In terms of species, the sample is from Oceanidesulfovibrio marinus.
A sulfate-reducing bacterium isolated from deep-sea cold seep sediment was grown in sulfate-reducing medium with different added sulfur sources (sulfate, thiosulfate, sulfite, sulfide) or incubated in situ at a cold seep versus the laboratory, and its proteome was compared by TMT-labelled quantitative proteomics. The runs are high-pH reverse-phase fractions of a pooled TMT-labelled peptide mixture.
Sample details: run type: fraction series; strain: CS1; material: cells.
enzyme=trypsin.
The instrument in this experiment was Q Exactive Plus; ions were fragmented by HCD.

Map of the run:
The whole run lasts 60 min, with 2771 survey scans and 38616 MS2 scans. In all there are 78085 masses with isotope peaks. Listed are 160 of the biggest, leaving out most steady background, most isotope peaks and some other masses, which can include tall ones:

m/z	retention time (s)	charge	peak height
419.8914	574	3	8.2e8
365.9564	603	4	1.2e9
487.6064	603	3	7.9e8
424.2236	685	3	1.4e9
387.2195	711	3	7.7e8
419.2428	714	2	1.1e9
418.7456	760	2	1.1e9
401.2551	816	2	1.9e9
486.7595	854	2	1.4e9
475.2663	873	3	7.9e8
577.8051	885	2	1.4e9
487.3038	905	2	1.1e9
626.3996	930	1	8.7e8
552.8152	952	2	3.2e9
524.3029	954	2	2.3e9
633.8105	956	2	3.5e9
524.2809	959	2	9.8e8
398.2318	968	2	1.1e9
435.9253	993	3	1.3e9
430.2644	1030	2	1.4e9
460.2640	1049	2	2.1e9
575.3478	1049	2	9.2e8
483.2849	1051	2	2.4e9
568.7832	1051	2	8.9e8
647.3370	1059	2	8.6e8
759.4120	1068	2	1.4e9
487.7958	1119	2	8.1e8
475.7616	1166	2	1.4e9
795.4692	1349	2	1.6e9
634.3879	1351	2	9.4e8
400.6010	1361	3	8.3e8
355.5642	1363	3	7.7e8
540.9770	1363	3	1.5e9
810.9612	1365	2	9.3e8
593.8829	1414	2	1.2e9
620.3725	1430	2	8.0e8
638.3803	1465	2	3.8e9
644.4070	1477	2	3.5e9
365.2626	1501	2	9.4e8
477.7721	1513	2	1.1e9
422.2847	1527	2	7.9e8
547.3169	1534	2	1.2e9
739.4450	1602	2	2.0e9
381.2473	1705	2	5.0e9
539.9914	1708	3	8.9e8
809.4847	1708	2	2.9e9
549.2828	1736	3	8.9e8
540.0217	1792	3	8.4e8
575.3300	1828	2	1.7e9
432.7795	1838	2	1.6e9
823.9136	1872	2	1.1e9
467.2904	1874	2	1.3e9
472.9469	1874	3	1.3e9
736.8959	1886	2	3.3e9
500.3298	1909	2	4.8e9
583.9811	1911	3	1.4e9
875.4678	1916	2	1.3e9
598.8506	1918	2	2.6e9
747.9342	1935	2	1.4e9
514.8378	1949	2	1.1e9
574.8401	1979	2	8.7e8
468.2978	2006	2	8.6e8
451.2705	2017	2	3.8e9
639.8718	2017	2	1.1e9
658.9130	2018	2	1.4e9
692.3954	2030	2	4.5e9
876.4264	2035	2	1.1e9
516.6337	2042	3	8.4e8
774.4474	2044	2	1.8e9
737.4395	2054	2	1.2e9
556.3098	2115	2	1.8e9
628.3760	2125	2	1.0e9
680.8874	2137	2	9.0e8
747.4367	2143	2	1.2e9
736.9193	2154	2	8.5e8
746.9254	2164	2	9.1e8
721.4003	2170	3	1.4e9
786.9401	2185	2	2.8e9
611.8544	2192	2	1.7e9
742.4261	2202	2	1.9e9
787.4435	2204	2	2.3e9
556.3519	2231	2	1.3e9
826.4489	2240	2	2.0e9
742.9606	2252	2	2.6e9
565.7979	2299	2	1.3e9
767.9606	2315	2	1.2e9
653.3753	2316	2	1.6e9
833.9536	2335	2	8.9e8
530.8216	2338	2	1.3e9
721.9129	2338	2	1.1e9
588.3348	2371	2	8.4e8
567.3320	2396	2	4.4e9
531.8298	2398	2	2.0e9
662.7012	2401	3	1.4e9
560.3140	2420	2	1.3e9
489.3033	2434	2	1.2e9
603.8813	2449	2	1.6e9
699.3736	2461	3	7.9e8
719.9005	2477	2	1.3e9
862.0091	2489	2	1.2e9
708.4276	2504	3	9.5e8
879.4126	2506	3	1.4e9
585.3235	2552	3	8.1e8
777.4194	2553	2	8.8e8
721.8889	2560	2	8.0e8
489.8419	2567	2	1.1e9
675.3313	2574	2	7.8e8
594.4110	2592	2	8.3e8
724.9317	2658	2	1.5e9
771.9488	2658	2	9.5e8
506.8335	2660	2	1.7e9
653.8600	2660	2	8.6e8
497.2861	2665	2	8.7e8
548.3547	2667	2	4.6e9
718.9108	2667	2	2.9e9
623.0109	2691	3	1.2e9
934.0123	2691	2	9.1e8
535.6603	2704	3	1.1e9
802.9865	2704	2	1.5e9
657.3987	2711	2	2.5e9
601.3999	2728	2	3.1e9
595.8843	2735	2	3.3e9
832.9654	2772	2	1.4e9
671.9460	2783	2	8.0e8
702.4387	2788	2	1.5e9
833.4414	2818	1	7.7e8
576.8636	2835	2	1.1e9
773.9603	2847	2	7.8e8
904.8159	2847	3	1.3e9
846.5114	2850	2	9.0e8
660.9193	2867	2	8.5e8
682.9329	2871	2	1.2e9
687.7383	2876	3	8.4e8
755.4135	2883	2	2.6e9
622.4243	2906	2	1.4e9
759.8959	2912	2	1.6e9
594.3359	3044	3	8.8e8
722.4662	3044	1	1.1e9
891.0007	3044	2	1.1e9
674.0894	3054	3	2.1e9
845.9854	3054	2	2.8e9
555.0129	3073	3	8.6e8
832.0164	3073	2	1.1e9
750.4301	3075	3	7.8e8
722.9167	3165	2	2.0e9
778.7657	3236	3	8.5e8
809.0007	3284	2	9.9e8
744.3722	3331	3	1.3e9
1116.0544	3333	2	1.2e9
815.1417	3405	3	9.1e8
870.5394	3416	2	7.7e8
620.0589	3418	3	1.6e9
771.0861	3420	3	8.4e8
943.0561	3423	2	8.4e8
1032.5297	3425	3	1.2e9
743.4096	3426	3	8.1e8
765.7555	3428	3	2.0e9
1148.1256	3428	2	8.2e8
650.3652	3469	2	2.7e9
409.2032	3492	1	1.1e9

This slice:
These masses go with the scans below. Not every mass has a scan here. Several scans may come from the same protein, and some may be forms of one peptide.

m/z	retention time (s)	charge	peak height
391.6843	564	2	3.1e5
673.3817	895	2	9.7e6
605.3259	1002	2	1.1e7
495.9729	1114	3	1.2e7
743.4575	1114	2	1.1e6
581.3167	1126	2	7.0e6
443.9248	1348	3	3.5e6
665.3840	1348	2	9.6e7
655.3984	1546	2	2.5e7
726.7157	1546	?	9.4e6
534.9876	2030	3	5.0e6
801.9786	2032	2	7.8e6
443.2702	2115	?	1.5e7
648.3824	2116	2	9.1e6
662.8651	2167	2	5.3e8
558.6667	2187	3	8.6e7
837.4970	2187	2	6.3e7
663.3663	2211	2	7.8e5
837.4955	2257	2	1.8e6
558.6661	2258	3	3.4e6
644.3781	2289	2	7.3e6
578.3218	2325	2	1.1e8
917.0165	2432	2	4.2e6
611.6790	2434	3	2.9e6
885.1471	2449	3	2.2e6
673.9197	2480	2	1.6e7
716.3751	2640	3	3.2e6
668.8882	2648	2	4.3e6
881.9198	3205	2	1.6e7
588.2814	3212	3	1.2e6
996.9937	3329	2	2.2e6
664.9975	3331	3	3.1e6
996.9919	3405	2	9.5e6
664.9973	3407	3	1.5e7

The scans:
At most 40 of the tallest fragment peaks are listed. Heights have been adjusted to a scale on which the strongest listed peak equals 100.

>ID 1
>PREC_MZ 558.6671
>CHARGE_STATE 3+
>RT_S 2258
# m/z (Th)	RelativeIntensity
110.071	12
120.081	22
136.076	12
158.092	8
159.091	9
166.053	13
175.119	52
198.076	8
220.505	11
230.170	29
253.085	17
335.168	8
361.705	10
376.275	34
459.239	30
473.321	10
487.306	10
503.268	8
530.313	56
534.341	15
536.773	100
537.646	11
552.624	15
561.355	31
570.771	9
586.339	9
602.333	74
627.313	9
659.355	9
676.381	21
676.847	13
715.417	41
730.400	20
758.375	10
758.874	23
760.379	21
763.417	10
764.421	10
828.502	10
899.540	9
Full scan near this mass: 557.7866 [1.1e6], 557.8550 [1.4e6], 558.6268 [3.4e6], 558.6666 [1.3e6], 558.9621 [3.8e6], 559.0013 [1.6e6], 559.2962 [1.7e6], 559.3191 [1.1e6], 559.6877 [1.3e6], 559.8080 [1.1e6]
Best hit: [+229.1629]-TGDVILAVN[+0.9840]GQK[+229.1629] [almost certain, 99%]
From: Probable periplasmic serine endoprotease DegP-like (DQK91_11640, A0A6P1ZI47)
Explained peaks:
- 230.170: cleaved tag
- 376.275: y1
- 487.306: y2-17
- 503.268: b3
- 561.355: y3
- 602.333: b4
- 659.355: y4-17
- 676.381: y4
- 715.417: b5
- 828.502: b6
- 899.540: b7

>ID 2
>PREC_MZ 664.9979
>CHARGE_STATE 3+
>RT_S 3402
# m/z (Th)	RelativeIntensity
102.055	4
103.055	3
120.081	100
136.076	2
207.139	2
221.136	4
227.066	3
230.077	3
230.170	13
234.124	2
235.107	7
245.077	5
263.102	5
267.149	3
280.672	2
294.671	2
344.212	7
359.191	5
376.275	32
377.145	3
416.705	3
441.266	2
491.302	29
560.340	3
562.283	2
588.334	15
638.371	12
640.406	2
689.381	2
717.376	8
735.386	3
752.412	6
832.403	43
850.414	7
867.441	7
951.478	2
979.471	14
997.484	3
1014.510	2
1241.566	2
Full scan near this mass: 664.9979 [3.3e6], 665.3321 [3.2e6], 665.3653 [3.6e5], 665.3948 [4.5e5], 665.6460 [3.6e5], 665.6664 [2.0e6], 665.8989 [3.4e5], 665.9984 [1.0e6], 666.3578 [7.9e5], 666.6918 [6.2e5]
Best hit: [+229.1629]-GGPFEDFFN[+0.9840]NFDK[+229.1629] [almost certain, 99%]
From: Probable periplasmic serine endoprotease DegP-like (DQK91_11640, A0A6P1ZI47)
Explained peaks:
- 102.055: imm E
- 120.081: imm F
- 227.066: internal-ED-18
- 230.077: internal-N[+0.9840]N
- 230.170: cleaved tag
- 235.107: internal-DF-28
- 245.077: internal-ED
- 263.102: internal-DF
- 344.212: b2
- 376.275: y1
- 377.145: internal-FN[+0.9840]N
- 441.266: b3
- 491.302: y2
- 560.340: a4
- 588.334: b4
- 638.371: y3
- 689.381: a5
- 717.376: b5
- 735.386: y4-17
- 752.412: y4
- 832.403: b6
- 850.414: y5-17
- 867.441: y5
- 951.478: a7
- 979.471: b7
- 997.484: y6-17
- 1014.510: y6
- 1241.566: b9

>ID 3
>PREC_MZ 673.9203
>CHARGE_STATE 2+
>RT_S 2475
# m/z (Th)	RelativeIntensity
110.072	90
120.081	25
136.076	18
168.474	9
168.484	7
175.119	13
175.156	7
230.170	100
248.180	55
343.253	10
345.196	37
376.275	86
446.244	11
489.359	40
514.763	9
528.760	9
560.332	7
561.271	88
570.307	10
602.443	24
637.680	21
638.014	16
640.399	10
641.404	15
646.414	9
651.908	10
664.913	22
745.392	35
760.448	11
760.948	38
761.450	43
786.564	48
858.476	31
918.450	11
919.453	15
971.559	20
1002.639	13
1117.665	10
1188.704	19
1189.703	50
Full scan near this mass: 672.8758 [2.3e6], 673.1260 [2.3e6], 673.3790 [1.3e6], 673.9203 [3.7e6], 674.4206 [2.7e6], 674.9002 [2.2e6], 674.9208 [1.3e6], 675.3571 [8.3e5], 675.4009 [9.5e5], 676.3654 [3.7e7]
Best hit: [+229.1629]-DTDLALLK[+229.1629] [almost certain, 99%]
From: Probable periplasmic serine endoprotease DegP-like (DQK91_11640, A0A6P1ZI47)
Explained peaks:
- 230.170: cleaved tag
- 345.196: b1
- 376.275: y1
- 446.244: b2
- 489.359: y2
- 561.271: b3
- 602.443: y3
- 664.913: prec-18^2
- 745.392: b5
- 786.564: y5
- 858.476: b6
- 971.559: b7
- 1002.639: y7

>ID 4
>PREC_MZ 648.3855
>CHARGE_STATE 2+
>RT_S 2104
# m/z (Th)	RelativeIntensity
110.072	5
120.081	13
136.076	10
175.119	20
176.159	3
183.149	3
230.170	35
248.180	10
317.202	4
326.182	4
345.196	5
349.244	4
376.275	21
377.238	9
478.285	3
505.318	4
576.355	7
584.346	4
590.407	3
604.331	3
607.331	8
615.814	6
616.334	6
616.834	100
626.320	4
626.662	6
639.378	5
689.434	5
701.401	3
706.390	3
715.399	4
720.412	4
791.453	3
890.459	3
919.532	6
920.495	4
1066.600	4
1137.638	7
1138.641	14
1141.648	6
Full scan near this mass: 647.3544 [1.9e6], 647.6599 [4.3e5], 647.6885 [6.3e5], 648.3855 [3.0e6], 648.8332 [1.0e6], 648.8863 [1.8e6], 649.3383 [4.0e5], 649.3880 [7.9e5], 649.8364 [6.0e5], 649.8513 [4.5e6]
Best hit: [+229.1629]-FTELAEK[+229.1629] [almost certain, 99%]
From: Probable periplasmic serine endoprotease DegP-like (DQK91_11640, A0A6P1ZI47)
Explained peaks:
- 120.081: imm F
- 230.170: cleaved tag
- 349.244: a1
- 376.275: y1
- 377.238: b1
- 478.285: b2
- 505.318: y2
- 576.355: y3
- 607.331: b3
- 639.378: prec-18^2
- 689.434: y4
- 720.412: b4
- 791.453: b5
- 919.532: y6
- 920.495: b6

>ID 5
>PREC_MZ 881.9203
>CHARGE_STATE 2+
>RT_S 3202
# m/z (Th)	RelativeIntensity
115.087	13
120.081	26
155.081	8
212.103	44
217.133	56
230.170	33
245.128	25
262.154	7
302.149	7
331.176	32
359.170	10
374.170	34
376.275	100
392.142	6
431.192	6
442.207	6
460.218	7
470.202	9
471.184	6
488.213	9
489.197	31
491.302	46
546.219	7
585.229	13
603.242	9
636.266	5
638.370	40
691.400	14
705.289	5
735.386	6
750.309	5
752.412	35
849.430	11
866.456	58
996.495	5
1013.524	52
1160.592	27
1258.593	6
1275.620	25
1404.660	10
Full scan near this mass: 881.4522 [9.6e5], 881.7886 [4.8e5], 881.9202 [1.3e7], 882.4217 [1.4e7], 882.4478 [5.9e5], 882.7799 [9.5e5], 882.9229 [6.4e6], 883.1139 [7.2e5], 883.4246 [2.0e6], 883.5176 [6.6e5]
Against scan 2, this peptide measures about 230.15 Da lighter. Shared peaks include scan 2's y1, y2, y3 and y4.
Best hit: GGPFEDFFNNFDK[+229.1629] [almost certain, 99%]
From: Probable periplasmic serine endoprotease DegP-like (DQK91_11640, A0A6P1ZI47)
Explained peaks:
- 120.081: imm F
- 155.081: internal-GP
- 212.103: b3
- 217.133: internal-PF-28
- 230.170: cleaved tag
- 245.128: internal-PF
- 302.149: internal-GPF
- 331.176: a4
- 359.170: b4
- 374.170: internal-PFE
- 376.275: y1
- 392.142: internal-FED
- 431.192: internal-GPFE
- 460.218: a5
- 470.202: b5-18
- 488.213: b5
- 489.197: internal-PFED
- 491.302: y2
- 585.229: b6-18
- 603.242: b6
- 636.266: internal-PFEDF
- 638.370: y3
- 735.386: y4-17
- 750.309: b7
- 752.412: y4
- 849.430: y5-17
- 866.456: y5
- 996.495: y6-17
- 1013.524: y6
- 1160.592: y7
- 1258.593: y8-17
- 1275.620: y8
- 1404.660: y9

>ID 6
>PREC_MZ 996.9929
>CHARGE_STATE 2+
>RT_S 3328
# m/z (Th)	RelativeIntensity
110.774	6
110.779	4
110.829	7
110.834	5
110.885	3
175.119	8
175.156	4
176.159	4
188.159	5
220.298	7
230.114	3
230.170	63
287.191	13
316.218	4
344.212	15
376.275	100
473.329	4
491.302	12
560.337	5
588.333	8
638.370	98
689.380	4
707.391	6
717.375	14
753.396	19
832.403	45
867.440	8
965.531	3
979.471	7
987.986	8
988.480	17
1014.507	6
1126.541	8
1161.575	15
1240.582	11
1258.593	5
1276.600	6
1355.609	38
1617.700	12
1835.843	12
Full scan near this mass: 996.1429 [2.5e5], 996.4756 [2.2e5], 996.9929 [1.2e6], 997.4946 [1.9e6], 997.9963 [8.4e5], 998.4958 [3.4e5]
The same neutral mass as scan 2, at another charge. A modification may sit on another residue here, which would move the fragments between the two sites. The peaks in common include scan 2's b5, b6, b7, y1, y2, y3, y5 and y6.
Best hit: [+229.1629]-GGPFEDFFNN[+0.9840]FDK[+229.1629] [almost certain, 99%]
From: Probable periplasmic serine endoprotease DegP-like (DQK91_11640, A0A6P1ZI47)
Explained peaks:
- 230.170: cleaved tag
- 287.191: b1
- 316.218: a2
- 344.212: b2
- 376.275: y1
- 491.302: y2
- 560.337: a4
- 588.333: b4
- 638.370: y3
- 689.380: a5
- 717.375: b5
- 753.396: y4
- 832.403: b6
- 867.440: y5
- 979.471: b7
- 987.986: prec-18^2
- 988.480: prec-17^2
- 1014.507: y6
- 1126.541: b8
- 1161.575: y7
- 1240.582: b9
- 1258.593: y8-18
- 1276.600: y8
- 1355.609: b10
- 1617.700: b12

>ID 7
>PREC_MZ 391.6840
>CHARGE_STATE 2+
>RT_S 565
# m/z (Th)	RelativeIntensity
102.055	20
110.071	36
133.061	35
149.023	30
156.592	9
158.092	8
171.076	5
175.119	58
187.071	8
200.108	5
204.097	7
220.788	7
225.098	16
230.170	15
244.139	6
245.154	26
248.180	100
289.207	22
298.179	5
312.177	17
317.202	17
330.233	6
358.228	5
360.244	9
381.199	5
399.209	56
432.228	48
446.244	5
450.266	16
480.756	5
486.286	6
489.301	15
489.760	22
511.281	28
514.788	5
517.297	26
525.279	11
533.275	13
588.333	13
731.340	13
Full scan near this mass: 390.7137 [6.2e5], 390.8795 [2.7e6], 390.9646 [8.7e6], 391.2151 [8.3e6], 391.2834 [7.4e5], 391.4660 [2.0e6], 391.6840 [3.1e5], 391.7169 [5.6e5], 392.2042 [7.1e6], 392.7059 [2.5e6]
Best hit: no confident match

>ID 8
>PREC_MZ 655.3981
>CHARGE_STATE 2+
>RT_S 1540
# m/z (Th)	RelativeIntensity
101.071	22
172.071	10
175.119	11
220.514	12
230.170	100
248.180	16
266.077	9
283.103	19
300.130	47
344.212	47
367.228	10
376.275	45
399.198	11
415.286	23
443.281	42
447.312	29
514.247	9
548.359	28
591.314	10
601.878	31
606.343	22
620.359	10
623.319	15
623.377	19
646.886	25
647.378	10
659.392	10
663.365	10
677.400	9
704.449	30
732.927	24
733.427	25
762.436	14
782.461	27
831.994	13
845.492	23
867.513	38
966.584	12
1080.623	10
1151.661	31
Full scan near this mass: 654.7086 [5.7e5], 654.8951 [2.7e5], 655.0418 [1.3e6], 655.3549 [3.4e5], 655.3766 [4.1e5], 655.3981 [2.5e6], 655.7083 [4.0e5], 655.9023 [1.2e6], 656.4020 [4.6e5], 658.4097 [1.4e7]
Best hit: unidentified

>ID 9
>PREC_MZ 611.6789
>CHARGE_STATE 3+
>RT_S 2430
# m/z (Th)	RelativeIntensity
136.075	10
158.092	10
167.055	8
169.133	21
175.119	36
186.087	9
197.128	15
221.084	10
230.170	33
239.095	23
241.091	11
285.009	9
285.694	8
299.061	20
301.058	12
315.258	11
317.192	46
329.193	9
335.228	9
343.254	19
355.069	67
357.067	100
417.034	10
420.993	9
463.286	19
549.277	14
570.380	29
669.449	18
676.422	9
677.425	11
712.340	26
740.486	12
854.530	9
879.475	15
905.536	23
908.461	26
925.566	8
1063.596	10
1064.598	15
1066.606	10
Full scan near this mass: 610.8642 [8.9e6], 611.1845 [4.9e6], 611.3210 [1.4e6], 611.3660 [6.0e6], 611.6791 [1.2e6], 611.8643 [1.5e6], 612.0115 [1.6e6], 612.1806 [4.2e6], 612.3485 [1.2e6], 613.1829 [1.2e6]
Best hit: [+229.1629]-VLQVANAPVYGYPGR [almost certain, 98%]
From: histidine kinase (E8L03_20640, A0ABX6NNA0)
Explained peaks:
- 136.075: imm Y
- 158.092: y1-17
- 175.119: y1
- 230.170: cleaved tag
- 329.193: y3
- 549.277: y5
- 570.380: b3
- 669.449: b4
- 712.340: y6
- 740.486: b5
- 854.530: b6
- 908.461: y8
- 925.566: b7

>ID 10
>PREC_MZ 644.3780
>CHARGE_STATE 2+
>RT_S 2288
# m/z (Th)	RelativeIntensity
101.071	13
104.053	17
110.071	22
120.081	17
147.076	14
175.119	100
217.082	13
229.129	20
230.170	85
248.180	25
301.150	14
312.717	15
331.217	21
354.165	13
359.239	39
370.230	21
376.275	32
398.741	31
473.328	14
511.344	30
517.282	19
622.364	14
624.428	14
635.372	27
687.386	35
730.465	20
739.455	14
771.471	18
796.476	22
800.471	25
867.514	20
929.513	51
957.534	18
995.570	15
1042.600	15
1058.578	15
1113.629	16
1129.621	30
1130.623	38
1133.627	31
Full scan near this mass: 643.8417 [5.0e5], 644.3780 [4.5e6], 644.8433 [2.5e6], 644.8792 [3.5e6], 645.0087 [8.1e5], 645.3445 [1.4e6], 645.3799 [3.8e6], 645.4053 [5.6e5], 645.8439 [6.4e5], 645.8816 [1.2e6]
Best hit: [+229.1629]-TGEGLLELAR [almost certain, 99%]
From: Phosphoenolpyruvate synthase (DQK91_21265, A0A6P1ZC08)
Explained peaks:
- 175.119: y1
- 229.129: y2-17
- 230.170: cleaved tag
- 331.217: b1
- 359.239: y3
- 370.230: b2-18
- 517.282: b3
- 635.372: prec-18^2
- 687.386: b5
- 771.471: y7
- 800.471: b6
- 929.513: b7
- 957.534: y9
- 1042.600: b8
- 1113.629: b9

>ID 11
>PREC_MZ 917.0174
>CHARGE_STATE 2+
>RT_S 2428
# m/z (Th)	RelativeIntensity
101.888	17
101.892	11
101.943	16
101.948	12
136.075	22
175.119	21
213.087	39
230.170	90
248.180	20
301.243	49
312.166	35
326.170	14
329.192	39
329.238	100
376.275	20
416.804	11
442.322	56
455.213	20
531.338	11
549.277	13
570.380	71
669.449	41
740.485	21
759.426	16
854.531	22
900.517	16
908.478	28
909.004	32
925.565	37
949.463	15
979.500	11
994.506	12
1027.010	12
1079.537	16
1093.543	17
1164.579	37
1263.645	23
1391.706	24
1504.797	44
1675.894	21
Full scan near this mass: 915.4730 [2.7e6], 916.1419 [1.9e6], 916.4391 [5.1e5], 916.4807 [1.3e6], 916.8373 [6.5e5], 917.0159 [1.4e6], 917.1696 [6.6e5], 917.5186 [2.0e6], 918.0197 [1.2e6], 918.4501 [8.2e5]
The same neutral mass as scan 9, in a different charge state and at about the same time. Recurring here: scan 9's b3, b4, b5, b6, b7, y1, y3 and y5.
Best hit: [+229.1629]-VLQVANAPVYGYPGR [almost certain, 99%]
From: histidine kinase (E8L03_20640, A0ABX6NNA0)
Explained peaks:
- 136.075: imm Y
- 175.119: y1
- 230.170: cleaved tag
- 301.243: a1
- 312.166: y3-17
- 329.192: y3
- 329.238: b1
- 442.322: b2
- 549.277: y5
- 570.380: b3
- 669.449: b4
- 740.485: b5
- 854.531: b6
- 925.565: b7
- 979.500: y9
- 1093.543: y10
- 1164.579: y11
- 1263.645: y12
- 1391.706: y13
- 1504.797: y14

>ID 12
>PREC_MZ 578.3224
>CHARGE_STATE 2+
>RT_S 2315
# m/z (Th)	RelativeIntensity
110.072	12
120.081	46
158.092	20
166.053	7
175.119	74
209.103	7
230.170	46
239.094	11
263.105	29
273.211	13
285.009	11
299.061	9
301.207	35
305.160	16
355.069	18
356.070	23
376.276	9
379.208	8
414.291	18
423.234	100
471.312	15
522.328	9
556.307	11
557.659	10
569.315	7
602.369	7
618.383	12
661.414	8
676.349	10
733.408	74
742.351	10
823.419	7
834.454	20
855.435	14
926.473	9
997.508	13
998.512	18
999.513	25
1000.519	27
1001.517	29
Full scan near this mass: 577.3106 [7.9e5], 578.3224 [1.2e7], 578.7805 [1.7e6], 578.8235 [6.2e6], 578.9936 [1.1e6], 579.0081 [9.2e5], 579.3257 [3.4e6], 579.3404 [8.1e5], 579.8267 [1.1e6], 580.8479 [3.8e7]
Best hit: [+229.1629]-ALGFDTFR [almost certain, 99%]
From: Prephenate dehydrogenase (DQK91_05030, A0A6P1ZPB1)
Explained peaks:
- 120.081: imm F
- 158.092: y1-17
- 175.119: y1
- 230.170: cleaved tag
- 273.211: a1
- 301.207: b1
- 305.160: y2-17
- 414.291: b2
- 423.234: y3
- 471.312: b3
- 569.315: prec-18^2
- 618.383: b4
- 733.408: b5
- 742.351: y6
- 834.454: b6
- 855.435: y7

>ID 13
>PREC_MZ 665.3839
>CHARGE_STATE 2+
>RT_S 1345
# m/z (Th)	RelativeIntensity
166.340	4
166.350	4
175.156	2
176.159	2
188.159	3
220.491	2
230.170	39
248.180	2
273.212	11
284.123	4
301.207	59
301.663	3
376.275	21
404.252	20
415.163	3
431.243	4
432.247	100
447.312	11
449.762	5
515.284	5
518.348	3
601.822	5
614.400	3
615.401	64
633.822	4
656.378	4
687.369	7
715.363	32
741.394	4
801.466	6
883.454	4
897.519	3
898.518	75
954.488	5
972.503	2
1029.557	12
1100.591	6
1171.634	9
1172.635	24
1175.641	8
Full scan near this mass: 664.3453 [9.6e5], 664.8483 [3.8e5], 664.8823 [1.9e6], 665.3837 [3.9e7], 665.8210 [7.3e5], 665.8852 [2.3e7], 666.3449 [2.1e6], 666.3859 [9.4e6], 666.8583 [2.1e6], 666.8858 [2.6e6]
Best hit: [+229.1629]-AMPGEPAAK[+229.1629] [almost certain, 99%]
From: Probable periplasmic serine endoprotease DegP-like (DQK91_11640, A0A6P1ZI47)
Explained peaks:
- 230.170: cleaved tag
- 273.212: a1
- 284.123: internal-PGE
- 301.207: b1
- 376.275: y1
- 404.252: a2
- 415.163: internal-MPGE
- 432.247: b2
- 447.312: y2
- 449.762: y7^2
- 515.284: y8^2
- 518.348: y3
- 615.401: y4
- 656.378: prec-18^2
- 687.369: a5
- 715.363: b5
- 801.466: y6
- 883.454: b7
- 898.518: y7
- 954.488: b8
- 1029.557: y8

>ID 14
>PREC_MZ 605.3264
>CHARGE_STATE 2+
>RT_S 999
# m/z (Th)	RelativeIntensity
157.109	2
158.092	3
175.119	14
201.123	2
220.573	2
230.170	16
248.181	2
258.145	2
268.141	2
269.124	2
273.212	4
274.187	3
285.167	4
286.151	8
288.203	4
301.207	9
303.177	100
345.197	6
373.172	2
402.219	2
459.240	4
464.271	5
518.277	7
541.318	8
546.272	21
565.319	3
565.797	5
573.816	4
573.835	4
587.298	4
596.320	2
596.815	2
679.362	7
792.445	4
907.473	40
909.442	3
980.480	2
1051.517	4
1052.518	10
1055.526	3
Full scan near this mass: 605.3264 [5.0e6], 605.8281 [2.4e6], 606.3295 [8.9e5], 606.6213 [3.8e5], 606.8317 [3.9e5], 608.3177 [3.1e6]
Best hit: [+229.1629]-AYTNLDQR [almost certain, 99%]
From: ADP,ATP carrier protein (DQK91_13995, A0A6P1ZFX5)
Explained peaks:
- 157.109: y1-18
- 158.092: y1-17
- 175.119: y1
- 230.170: cleaved tag
- 273.212: a1
- 285.167: y2-18
- 286.151: y2-17
- 301.207: b1
- 303.177: y2
- 464.271: b2
- 565.319: b3
- 596.320: prec-18^2
- 596.815: prec-17^2
- 679.362: b4
- 792.445: b5
- 907.473: b6
- 909.442: y7

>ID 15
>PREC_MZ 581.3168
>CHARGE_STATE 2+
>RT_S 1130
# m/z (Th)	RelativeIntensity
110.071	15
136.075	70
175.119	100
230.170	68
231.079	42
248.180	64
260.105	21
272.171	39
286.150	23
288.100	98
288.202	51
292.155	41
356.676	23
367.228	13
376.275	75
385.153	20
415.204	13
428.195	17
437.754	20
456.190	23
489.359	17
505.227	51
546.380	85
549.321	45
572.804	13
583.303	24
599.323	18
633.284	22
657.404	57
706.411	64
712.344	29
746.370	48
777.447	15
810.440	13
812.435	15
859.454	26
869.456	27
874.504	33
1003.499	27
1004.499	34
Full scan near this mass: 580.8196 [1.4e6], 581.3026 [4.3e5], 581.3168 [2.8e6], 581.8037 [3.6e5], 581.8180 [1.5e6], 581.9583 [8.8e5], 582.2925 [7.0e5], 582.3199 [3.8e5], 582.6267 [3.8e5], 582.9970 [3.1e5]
Best hit: [+229.1629]-C[+57.0215]DAGLIQR [almost certain, 99%]
From: Phosphoenolpyruvate synthase (DQK91_21265, A0A6P1ZC08)
Explained peaks:
- 175.119: y1
- 230.170: cleaved tag
- 286.150: y2-17
- 505.227: b2
- 572.804: prec-17^2
- 633.284: b4
- 657.404: y6
- 746.370: b5
- 859.454: b6

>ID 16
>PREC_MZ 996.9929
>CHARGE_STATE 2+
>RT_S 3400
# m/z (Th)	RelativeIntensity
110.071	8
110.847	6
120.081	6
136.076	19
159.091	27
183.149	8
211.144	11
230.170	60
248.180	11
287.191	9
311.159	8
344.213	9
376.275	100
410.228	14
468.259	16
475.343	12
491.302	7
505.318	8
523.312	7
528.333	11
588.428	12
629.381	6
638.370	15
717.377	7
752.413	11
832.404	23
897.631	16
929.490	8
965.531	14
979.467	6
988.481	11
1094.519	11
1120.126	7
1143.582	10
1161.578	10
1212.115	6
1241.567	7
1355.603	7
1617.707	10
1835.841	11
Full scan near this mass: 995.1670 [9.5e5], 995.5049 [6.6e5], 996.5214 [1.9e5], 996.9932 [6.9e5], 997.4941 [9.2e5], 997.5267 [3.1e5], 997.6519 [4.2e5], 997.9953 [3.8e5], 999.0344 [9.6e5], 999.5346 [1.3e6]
Same precursor as scan 6. A modification may sit on another residue here, which would move the fragments between the two sites. Recurring here: that scan's b6, b7, b10, b12, y1, y2, y3 and y7.
Best hit: [+229.1629]-GGPFEDFFN[+0.9840]NFDK[+229.1629] [highly likely, 95%]
From: Probable periplasmic serine endoprotease DegP-like (DQK91_11640, A0A6P1ZI47)
Explained peaks:
- 120.081: imm F
- 230.170: cleaved tag
- 287.191: b1
- 344.213: b2
- 376.275: y1
- 491.302: y2
- 638.370: y3
- 717.377: b5
- 752.413: y4
- 832.404: b6
- 979.467: b7
- 988.481: prec-17^2
- 1161.578: y7
- 1241.567: b9
- 1355.603: b10
- 1617.707: b12

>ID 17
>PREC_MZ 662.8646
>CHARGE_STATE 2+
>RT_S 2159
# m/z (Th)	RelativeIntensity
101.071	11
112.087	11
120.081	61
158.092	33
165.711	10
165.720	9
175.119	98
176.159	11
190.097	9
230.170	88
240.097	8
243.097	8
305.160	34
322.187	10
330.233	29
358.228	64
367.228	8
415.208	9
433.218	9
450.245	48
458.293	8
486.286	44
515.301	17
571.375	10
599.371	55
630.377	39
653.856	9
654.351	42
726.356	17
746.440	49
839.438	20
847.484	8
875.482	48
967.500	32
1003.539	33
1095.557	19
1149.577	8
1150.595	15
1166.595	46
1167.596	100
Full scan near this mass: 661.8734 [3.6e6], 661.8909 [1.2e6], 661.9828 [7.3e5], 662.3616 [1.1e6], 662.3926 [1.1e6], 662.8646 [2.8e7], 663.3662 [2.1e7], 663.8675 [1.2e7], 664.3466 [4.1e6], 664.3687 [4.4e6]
Best hit: [+229.1629]-QQLFEQFR [almost certain, 99%]
From: Probable periplasmic serine endoprotease DegP-like (DQK91_11640, A0A6P1ZI47)
Explained peaks:
- 101.071: imm Q
- 112.087: imm R-17
- 120.081: imm F
- 158.092: y1-17
- 175.119: y1
- 230.170: cleaved tag
- 305.160: y2-17
- 322.187: y2
- 330.233: a1
- 358.228: b1
- 433.218: y3-17
- 450.245: y3
- 458.293: a2
- 486.286: b2
- 571.375: a3
- 599.371: b3
- 653.856: prec-18^2
- 654.351: prec-17^2
- 726.356: y5
- 746.440: b4
- 839.438: y6
- 847.484: a5
- 875.482: b5
- 967.500: y7
- 1003.539: b6

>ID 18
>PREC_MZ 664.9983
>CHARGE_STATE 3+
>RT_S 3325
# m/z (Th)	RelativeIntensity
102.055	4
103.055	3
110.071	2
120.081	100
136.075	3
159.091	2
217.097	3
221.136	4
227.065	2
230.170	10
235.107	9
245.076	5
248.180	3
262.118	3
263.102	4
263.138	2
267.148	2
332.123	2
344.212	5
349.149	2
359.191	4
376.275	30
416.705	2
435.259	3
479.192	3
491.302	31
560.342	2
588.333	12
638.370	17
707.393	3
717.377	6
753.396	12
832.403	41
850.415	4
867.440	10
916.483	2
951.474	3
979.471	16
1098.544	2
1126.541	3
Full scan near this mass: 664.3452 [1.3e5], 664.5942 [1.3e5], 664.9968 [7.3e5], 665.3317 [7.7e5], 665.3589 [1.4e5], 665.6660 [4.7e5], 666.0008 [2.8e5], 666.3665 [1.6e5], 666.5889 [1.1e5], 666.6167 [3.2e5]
The same precursor as scan 2. A modification may sit on another residue here, which would move the fragments between the two sites. Recurring here: that scan's b4, b5, b6, b7, y1, y2, y3 and y5.
Best hit: [+229.1629]-GGPFEDFFNN[+0.9840]FDK[+229.1629] [almost certain, 98%]
From: Probable periplasmic serine endoprotease DegP-like (DQK91_11640, A0A6P1ZI47)
Explained peaks:
- 102.055: imm E
- 120.081: imm F
- 227.065: internal-ED-18
- 230.170: cleaved tag
- 235.107: internal-DF-28
- 245.076: internal-ED
- 262.118: internal-FN
- 263.102: internal-DF
- 344.212: b2
- 376.275: y1
- 491.302: y2
- 560.342: a4
- 588.333: b4
- 638.370: y3
- 717.377: b5
- 753.396: y4
- 832.403: b6
- 850.415: y5-17
- 867.440: y5
- 951.474: a7
- 979.471: b7
- 1098.544: a8
- 1126.541: b8

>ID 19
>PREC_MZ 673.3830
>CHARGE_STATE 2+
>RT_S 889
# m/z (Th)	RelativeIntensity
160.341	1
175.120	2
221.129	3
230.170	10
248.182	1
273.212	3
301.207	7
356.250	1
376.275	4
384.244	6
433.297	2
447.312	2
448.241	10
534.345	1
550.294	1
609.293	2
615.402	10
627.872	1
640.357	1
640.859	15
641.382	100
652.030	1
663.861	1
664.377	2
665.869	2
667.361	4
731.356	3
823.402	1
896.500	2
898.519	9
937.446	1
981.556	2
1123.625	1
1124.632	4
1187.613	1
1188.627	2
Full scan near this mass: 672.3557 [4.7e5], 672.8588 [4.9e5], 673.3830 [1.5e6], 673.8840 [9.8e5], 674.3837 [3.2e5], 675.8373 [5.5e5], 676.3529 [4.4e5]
Relative to scan 13, the neutral mass is about 16.00 Da heavier. Recurring here: scan 13's b1, y1, y2, y4 and y7. Moved by the same mass: that scan's b2 to 448.241, b5 to 731.356.
Best hit: [+229.1629]-AM[+15.9949]PGEPAAK[+229.1629] [almost certain, 99%]
From: Probable periplasmic serine endoprotease DegP-like (DQK91_11640, A0A6P1ZI47)
Explained peaks:
- 230.170: cleaved tag
- 273.212: a1
- 301.207: b1
- 376.275: y1
- 384.244: b2-64
- 447.312: y2
- 448.241: b2
- 615.402: y4
- 641.382: prec-64^2
- 664.377: prec-18^2
- 667.361: b5-64
- 731.356: b5
- 898.519: y7
- 981.556: y8-64

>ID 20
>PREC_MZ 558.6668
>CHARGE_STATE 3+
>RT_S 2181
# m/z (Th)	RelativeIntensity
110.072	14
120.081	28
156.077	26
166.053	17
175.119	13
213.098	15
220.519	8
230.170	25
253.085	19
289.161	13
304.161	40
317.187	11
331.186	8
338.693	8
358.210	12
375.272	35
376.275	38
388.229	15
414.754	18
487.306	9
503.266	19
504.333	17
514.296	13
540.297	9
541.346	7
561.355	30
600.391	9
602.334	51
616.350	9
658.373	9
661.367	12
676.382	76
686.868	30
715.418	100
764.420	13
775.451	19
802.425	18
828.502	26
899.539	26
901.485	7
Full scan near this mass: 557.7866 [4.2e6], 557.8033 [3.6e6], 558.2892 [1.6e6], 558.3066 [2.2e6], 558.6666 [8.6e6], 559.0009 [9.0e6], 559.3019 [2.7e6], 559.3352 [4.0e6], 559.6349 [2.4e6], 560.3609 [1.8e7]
Same precursor as scan 1. Shared peaks include that scan's b3, b4, b5, b6, b7, y1, y3 and y4.
Best hit: [+229.1629]-TGDVILAVN[+0.9840]GQK[+229.1629] [almost certain, 99%]
From: Probable periplasmic serine endoprotease DegP-like (DQK91_11640, A0A6P1ZI47)
Explained peaks:
- 230.170: cleaved tag
- 338.693: y4^2
- 376.275: y1
- 388.229: y5^2
- 487.306: y2-17
- 503.266: b3
- 504.333: y2
- 561.355: y3
- 602.334: b4
- 658.373: y4-18
- 676.382: y4
- 715.418: b5
- 775.451: y5
- 828.502: b6
- 899.539: b7

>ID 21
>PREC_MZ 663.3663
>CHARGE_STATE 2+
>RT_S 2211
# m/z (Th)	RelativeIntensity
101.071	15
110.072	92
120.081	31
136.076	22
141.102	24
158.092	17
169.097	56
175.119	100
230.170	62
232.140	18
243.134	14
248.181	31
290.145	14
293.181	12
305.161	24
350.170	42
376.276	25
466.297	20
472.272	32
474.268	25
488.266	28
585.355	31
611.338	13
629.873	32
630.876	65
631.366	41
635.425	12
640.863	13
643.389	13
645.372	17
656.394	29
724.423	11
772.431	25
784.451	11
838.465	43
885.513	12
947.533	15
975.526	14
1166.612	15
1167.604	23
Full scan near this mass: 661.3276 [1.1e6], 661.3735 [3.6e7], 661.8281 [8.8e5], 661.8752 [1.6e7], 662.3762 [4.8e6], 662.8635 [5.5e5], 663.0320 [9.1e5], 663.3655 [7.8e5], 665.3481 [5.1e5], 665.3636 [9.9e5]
Best hit: [+229.1629]-QQLFEQFR with an M+1 precursor [about even, 40%]
From: Probable periplasmic serine endoprotease DegP-like (DQK91_11640, A0A6P1ZI47), if the peptide is right
Explained peaks:
- 101.071: imm Q
- 120.081: imm F
- 158.092: y1-17
- 175.119: y1
- 230.170: cleaved tag
- 290.145: y4^2
- 305.161: y2-17

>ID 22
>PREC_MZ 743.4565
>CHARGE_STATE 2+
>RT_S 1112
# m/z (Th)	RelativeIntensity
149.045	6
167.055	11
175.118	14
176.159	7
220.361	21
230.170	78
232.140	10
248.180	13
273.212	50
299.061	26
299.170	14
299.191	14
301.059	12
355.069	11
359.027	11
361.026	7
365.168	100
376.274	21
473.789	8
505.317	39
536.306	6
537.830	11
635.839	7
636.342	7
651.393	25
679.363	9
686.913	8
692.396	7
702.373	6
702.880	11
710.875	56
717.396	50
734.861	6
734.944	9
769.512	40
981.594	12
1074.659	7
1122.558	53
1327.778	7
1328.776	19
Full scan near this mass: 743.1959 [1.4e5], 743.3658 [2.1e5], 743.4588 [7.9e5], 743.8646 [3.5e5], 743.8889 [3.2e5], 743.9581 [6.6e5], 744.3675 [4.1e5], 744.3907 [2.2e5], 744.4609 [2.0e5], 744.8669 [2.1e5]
Best hit: IANIK[+229.1629]PDEK[+229.1629] [almost certain, 99%]
From: Probable periplasmic serine endoprotease DegP-like (DQK91_11640, A0A6P1ZI47)
Explained peaks:
- 230.170: cleaved tag
- 299.170: b3
- 376.274: y1
- 505.317: y2
- 537.830: y5^2
- 651.393: y7^2
- 686.913: y8^2
- 717.396: y4
- 734.944: prec-17^2
- 769.512: b5
- 981.594: b7
- 1074.659: y5

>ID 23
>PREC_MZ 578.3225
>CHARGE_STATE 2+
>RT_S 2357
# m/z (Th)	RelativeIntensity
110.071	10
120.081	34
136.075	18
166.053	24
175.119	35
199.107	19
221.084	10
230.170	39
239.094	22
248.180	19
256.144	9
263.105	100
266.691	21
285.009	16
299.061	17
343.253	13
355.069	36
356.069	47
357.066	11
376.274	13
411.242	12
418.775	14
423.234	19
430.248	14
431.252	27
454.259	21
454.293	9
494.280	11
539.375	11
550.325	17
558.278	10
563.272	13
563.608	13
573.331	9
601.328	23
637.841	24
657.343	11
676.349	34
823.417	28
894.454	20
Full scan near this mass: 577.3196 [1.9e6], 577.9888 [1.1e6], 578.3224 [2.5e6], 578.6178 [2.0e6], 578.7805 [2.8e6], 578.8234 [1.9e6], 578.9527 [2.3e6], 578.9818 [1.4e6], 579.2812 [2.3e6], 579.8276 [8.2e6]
Best hit: [+229.1629]-ALGFDTFR [highly likely, 90%]
From: Prephenate dehydrogenase (DQK91_05030, A0A6P1ZPB1)
Explained peaks:
- 120.081: imm F
- 175.119: y1
- 230.170: cleaved tag
- 423.234: y3

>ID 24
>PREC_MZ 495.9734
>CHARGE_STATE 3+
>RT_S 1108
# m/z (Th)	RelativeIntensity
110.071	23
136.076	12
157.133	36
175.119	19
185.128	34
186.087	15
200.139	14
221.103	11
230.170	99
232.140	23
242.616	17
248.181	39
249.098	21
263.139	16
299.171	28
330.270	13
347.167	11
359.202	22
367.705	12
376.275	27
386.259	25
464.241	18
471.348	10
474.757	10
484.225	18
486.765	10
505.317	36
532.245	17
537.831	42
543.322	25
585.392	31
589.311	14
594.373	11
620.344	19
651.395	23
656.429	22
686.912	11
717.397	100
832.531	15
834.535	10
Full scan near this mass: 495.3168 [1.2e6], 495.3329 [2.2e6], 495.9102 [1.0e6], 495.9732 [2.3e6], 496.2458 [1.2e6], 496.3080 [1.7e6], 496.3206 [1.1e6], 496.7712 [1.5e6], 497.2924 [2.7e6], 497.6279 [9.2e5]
Same neutral mass as scan 22, at another charge and at about the same time. Recurring here: that scan's b3, y1, y2, y4, y5^2, y7^2 and y8^2.
Best hit: IANIK[+229.1629]PDEK[+229.1629] [almost certain, 99%]
From: Probable periplasmic serine endoprotease DegP-like (DQK91_11640, A0A6P1ZI47)
Explained peaks:
- 157.133: a2
- 185.128: b2
- 186.087: internal-AN
- 230.170: cleaved tag
- 299.171: b3
- 359.202: y4^2
- 376.275: y1
- 471.348: internal-IK[+229.1629]
- 505.317: y2
- 537.831: y5^2
- 585.392: internal-NIK[+229.1629]
- 594.373: y6^2
- 620.344: y3
- 651.395: y7^2
- 656.429: internal-ANIK[+229.1629]
- 686.912: y8^2
- 717.397: y4

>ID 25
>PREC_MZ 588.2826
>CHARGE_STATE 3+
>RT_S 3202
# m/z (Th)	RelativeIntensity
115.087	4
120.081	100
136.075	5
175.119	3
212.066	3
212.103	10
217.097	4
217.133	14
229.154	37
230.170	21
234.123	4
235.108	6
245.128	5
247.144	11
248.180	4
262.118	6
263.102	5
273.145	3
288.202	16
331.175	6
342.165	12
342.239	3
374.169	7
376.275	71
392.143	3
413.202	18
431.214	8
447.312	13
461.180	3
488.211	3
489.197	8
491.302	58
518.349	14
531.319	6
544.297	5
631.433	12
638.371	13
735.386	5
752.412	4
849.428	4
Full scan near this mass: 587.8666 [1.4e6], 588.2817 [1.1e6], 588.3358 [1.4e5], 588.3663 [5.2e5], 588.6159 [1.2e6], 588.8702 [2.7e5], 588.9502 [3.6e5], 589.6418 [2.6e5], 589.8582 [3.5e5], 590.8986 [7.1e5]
The same neutral mass as scan 5, in a different charge state and at about the same time. Recurring here: that scan's b3, b5, y1, y2, y3 and y4.
Best hit: GGPFEDFFNNFDK[+229.1629] [almost certain, 99%]
From: Probable periplasmic serine endoprotease DegP-like (DQK91_11640, A0A6P1ZI47)
Explained peaks:
- 120.081: imm F
- 212.103: b3
- 217.133: internal-PF-28
- 230.170: cleaved tag
- 234.123: internal-FN-28
- 235.108: internal-DF-28
- 245.128: internal-PF
- 262.118: internal-FN
- 263.102: internal-DF
- 374.169: internal-PFE
- 376.275: y1
- 392.143: internal-FED
- 488.211: b5
- 489.197: internal-PFED
- 491.302: y2
- 638.371: y3
- 735.386: y4-17
- 752.412: y4
- 849.428: y5-17

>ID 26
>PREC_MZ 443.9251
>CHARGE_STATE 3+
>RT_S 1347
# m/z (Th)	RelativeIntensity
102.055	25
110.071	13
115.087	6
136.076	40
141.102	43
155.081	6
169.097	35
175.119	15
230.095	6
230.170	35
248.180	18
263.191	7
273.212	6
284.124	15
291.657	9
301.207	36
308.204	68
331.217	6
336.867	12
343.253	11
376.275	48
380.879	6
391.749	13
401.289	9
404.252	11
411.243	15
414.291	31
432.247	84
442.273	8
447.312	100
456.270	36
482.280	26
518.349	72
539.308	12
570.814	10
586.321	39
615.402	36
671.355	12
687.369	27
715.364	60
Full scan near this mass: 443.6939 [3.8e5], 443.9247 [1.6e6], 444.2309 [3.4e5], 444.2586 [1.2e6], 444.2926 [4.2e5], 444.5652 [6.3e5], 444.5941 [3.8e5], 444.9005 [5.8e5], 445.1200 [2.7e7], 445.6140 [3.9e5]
Same neutral mass as scan 13, at another charge and at about the same time. Recurring here: that scan's b1, b2, b5, y1, y2, y3 and y4.
Best hit: [+229.1629]-AMPGEPAAK[+229.1629] [almost certain, 99%]
From: Probable periplasmic serine endoprotease DegP-like (DQK91_11640, A0A6P1ZI47)
Explained peaks:
- 102.055: imm E
- 141.102: internal-PA-28
- 155.081: internal-PG
- 169.097: internal-PA
- 230.170: cleaved tag
- 273.212: a1
- 284.124: internal-PGE
- 301.207: b1
- 308.204: y4^2
- 376.275: y1
- 404.252: a2
- 432.247: b2
- 447.312: y2
- 518.349: y3
- 586.321: b4
- 615.402: y4
- 687.369: a5
- 715.364: b5

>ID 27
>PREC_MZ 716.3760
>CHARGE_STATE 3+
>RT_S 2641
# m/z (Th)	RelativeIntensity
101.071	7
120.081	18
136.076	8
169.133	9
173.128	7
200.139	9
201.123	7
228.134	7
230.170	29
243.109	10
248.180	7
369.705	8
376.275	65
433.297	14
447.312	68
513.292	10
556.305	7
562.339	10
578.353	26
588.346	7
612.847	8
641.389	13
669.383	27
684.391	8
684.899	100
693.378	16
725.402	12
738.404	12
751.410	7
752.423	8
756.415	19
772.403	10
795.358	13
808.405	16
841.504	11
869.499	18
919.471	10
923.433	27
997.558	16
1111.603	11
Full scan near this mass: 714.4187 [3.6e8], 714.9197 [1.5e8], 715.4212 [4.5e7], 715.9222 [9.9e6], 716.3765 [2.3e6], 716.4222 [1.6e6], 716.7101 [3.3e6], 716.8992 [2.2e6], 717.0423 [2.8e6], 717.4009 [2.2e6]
Best hit: RGWLGVSIQNLDDDMAK[+229.1629] [almost certain, 99%]
From: Probable periplasmic serine endoprotease DegP-like (DQK91_11640, A0A6P1ZI47)
Explained peaks:
- 101.071: imm Q
- 173.128: internal-SI-28
- 200.139: internal-NL-28
- 201.123: internal-SI
- 228.134: internal-NL
- 230.170: cleaved tag
- 243.109: internal-QN
- 369.705: b7-18^2
- 376.275: y1
- 447.312: y2
- 513.292: b4
- 556.305: b10^2
- 578.353: y3
- 612.847: b11^2
- 641.389: a6
- 669.383: b6
- 693.378: y4
- 738.404: b7-18
- 756.415: b7
- 808.405: y5
- 841.504: a8
- 869.499: b8
- 923.433: y6
- 997.558: b9
- 1111.603: b10

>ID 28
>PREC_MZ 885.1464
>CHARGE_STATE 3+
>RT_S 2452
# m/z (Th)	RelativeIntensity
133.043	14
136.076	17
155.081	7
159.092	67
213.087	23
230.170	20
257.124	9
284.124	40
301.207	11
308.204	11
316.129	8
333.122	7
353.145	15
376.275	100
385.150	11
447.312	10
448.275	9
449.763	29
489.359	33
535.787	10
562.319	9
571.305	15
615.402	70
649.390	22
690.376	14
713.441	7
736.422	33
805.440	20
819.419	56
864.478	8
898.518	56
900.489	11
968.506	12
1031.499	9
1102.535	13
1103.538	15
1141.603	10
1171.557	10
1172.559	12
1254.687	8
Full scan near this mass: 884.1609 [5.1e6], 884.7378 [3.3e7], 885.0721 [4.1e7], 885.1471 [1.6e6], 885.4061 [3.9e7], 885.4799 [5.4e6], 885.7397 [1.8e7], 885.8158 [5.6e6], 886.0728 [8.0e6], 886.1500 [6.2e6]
Compared with scan 19, this peptide measures about 1307.67 Da heavier. Shared peaks include that scan's b1, y1, y2 and y4.
Best hit: [+229.1629]-ALGLENANGALVANAM[+15.9949]PGEPAAK[+229.1629] [highly likely, 90%]
From: Probable periplasmic serine endoprotease DegP-like (DQK91_11640, A0A6P1ZI47)
Explained peaks:
- 230.170: cleaved tag
- 257.124: internal-ANA
- 284.124: internal-PGE
- 301.207: b1
- 308.204: y4^2
- 333.122: internal-NAM[+15.9949]
- 376.275: y1
- 447.312: y2
- 449.763: y7^2
- 615.402: y4
- 713.441: b5
- 898.518: b7

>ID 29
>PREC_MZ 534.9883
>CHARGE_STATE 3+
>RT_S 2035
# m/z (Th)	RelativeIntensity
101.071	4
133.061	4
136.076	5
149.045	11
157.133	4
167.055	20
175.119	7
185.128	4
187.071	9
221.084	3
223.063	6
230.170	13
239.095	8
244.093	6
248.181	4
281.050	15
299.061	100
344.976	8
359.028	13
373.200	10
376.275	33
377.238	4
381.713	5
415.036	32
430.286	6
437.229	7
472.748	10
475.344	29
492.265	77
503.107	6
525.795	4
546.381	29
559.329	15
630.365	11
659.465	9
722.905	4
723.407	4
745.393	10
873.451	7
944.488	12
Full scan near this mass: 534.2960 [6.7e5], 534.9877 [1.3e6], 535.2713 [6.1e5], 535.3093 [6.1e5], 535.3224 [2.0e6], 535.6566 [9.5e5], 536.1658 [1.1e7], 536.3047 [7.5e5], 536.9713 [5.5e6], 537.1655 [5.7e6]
Best hit: [+229.1629]-SIEADQALAVK[+229.1629] [almost certain, 99%]
From: histidine kinase (E8L03_20640, A0ABX6NNA0)
Explained peaks:
- 101.071: imm Q
- 230.170: cleaved tag
- 376.275: y1
- 430.286: b2
- 475.344: y2
- 546.381: y3
- 559.329: b3
- 630.365: b4
- 659.465: y4
- 745.393: b5
- 873.451: b6
- 944.488: b7

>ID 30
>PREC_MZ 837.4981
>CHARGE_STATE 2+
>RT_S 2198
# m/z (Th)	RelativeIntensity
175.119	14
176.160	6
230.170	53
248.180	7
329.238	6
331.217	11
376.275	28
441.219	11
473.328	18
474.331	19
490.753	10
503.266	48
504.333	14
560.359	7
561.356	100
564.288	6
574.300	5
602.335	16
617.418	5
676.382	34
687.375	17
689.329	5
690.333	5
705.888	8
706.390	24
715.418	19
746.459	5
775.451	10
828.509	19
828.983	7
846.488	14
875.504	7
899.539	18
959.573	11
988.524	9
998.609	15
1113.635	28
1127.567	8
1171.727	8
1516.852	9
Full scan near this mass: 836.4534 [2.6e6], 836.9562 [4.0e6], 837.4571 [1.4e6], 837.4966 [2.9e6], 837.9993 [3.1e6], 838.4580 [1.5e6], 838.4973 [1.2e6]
Same neutral mass as scan 1, at another charge. Shared peaks include that scan's b3, b4, b5, b6, b7, y1, y3 and y4.
Best hit: [+229.1629]-TGDVILAVN[+0.9840]GQK[+229.1629] [almost certain, 99%]
From: Probable periplasmic serine endoprotease DegP-like (DQK91_11640, A0A6P1ZI47)
Explained peaks:
- 230.170: cleaved tag
- 331.217: b1
- 376.275: y1
- 503.266: b3
- 504.333: y2
- 561.356: y3
- 602.335: b4
- 676.382: y4
- 715.418: b5
- 775.451: y5
- 828.509: b6
- 828.983: prec-17^2
- 846.488: y6
- 899.539: b7
- 959.573: y7
- 998.609: b8
- 1113.635: b9
- 1171.727: y9

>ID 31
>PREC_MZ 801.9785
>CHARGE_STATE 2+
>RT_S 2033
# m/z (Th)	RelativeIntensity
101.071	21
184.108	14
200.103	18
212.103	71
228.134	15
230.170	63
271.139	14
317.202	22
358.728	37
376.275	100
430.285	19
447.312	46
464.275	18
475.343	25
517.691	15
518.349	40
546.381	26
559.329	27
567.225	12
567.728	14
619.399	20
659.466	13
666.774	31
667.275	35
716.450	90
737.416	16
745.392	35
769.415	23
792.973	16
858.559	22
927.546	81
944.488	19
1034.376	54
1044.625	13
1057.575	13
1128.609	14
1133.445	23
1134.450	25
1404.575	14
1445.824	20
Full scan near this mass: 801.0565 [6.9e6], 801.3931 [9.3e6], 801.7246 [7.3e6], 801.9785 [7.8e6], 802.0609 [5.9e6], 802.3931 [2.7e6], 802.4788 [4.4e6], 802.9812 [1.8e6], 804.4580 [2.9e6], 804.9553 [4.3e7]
The same neutral mass as scan 29, at another charge and at about the same time. Recurring here: that scan's b2, b3, b5, b7, y1, y2, y3 and y4.
Best hit: [+229.1629]-SIEADQALAVK[+229.1629] [almost certain, 99%]
From: histidine kinase (E8L03_20640, A0ABX6NNA0)
Explained peaks:
- 101.071: imm Q
- 230.170: cleaved tag
- 317.202: b1
- 376.275: y1
- 430.285: b2
- 475.343: y2
- 546.381: y3
- 559.329: b3
- 659.466: y4
- 745.392: b5
- 792.973: prec-18^2
- 858.559: y6
- 944.488: b7
- 1044.625: y8
- 1057.575: b8
- 1128.609: b9

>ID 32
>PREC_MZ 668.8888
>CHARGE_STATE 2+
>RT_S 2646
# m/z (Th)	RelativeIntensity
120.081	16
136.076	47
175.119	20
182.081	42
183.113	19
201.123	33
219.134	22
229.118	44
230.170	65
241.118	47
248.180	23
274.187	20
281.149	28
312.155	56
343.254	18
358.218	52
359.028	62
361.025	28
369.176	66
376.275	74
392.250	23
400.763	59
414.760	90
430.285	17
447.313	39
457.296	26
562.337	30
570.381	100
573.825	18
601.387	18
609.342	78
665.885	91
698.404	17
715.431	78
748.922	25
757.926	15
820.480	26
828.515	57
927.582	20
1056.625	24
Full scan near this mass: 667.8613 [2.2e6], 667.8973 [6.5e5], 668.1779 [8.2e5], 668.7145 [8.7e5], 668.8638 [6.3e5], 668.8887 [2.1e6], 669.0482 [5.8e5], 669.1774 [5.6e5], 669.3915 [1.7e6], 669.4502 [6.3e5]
Best hit: unknown

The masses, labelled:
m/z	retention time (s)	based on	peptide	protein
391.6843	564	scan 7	unlabelled	-
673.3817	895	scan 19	[+229.1629]-AM[+15.9949]PGEPAAK[+229.1629]	Probable periplasmic serine endoprotease DegP-like (A0A6P1ZI47)
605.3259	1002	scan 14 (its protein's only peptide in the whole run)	[+229.1629]-AYTNLDQR	ADP,ATP carrier protein (A0A6P1ZFX5) (rests on one peptide)
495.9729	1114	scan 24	IANIK[+229.1629]PDEK[+229.1629]	Probable periplasmic serine endoprotease DegP-like (A0A6P1ZI47)
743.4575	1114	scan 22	IANIK[+229.1629]PDEK[+229.1629]	Probable periplasmic serine endoprotease DegP-like (A0A6P1ZI47)
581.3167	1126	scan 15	[+229.1629]-C[+57.0215]DAGLIQR	Phosphoenolpyruvate synthase (A0A6P1ZC08)
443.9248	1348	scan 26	[+229.1629]-AMPGEPAAK[+229.1629]	Probable periplasmic serine endoprotease DegP-like (A0A6P1ZI47)
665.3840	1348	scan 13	[+229.1629]-AMPGEPAAK[+229.1629]	Probable periplasmic serine endoprotease DegP-like (A0A6P1ZI47)
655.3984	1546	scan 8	unlabelled	-
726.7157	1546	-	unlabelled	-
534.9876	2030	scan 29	[+229.1629]-SIEADQALAVK[+229.1629]	histidine kinase (A0ABX6NNA0)
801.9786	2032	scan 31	[+229.1629]-SIEADQALAVK[+229.1629]	histidine kinase (A0ABX6NNA0)
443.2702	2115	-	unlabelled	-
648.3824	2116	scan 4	[+229.1629]-FTELAEK[+229.1629]	Probable periplasmic serine endoprotease DegP-like (A0A6P1ZI47)
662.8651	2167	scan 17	[+229.1629]-QQLFEQFR	Probable periplasmic serine endoprotease DegP-like (A0A6P1ZI47)
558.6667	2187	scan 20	[+229.1629]-TGDVILAVN[+0.9840]GQK[+229.1629]	Probable periplasmic serine endoprotease DegP-like (A0A6P1ZI47)
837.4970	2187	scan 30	[+229.1629]-TGDVILAVN[+0.9840]GQK[+229.1629]	Probable periplasmic serine endoprotease DegP-like (A0A6P1ZI47)
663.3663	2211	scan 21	[+229.1629]-QQLFEQFR with an M+1 precursor (only a guess)	Probable periplasmic serine endoprotease DegP-like (A0A6P1ZI47), if the peptide is right
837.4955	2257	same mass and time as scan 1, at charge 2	[+229.1629]-TGDVILAVN[+0.9840]GQK[+229.1629]	Probable periplasmic serine endoprotease DegP-like (A0A6P1ZI47)
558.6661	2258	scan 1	[+229.1629]-TGDVILAVN[+0.9840]GQK[+229.1629]	Probable periplasmic serine endoprotease DegP-like (A0A6P1ZI47)
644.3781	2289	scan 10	[+229.1629]-TGEGLLELAR	Phosphoenolpyruvate synthase (A0A6P1ZC08)
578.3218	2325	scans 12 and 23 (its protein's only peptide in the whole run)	[+229.1629]-ALGFDTFR	Prephenate dehydrogenase (A0A6P1ZPB1) (rests on one peptide)
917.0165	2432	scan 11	[+229.1629]-VLQVANAPVYGYPGR	histidine kinase (A0ABX6NNA0)
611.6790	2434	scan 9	[+229.1629]-VLQVANAPVYGYPGR	histidine kinase (A0ABX6NNA0)
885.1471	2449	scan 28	[+229.1629]-ALGLENANGALVANAM[+15.9949]PGEPAAK[+229.1629]	Probable periplasmic serine endoprotease DegP-like (A0A6P1ZI47)
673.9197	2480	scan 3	[+229.1629]-DTDLALLK[+229.1629]	Probable periplasmic serine endoprotease DegP-like (A0A6P1ZI47)
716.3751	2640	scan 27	RGWLGVSIQNLDDDMAK[+229.1629]	Probable periplasmic serine endoprotease DegP-like (A0A6P1ZI47)
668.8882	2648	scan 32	unlabelled	-
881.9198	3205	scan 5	GGPFEDFFNNFDK[+229.1629]	Probable periplasmic serine endoprotease DegP-like (A0A6P1ZI47)
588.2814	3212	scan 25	GGPFEDFFNNFDK[+229.1629]	Probable periplasmic serine endoprotease DegP-like (A0A6P1ZI47)
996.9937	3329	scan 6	[+229.1629]-GGPFEDFFNN[+0.9840]FDK[+229.1629]	Probable periplasmic serine endoprotease DegP-like (A0A6P1ZI47)
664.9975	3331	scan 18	[+229.1629]-GGPFEDFFNN[+0.9840]FDK[+229.1629]	Probable periplasmic serine endoprotease DegP-like (A0A6P1ZI47)
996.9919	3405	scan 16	[+229.1629]-GGPFEDFFN[+0.9840]NFDK[+229.1629]	Probable periplasmic serine endoprotease DegP-like (A0A6P1ZI47)
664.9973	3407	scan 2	[+229.1629]-GGPFEDFFN[+0.9840]NFDK[+229.1629]	Probable periplasmic serine endoprotease DegP-like (A0A6P1ZI47)

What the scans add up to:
- Scans 1, 2, 3, 4, 5, 6, 13, 16, 17, 18, 19, 20, 22, 24, 25, 26, 27, 28 and 30: 9 peptides of Probable periplasmic serine endoprotease DegP-like (DQK91_11640, A0A6P1ZI47). These scans cover residues 36-42, 62-69, 72-84, 141-148, 266-305, 310-321 and 332-340 of its 476 residues. Scan 21 may belong here too.
- Scans 9, 11, 29 and 31: 2 peptides of histidine kinase (E8L03_20640, A0ABX6NNA0). These scans cover residues 53-78 of its 896 residues.
- Scans 10 and 15: 2 peptides of Phosphoenolpyruvate synthase (DQK91_21265, A0A6P1ZC08). These scans cover residues 370-379 and 798-805 of its 843 residues.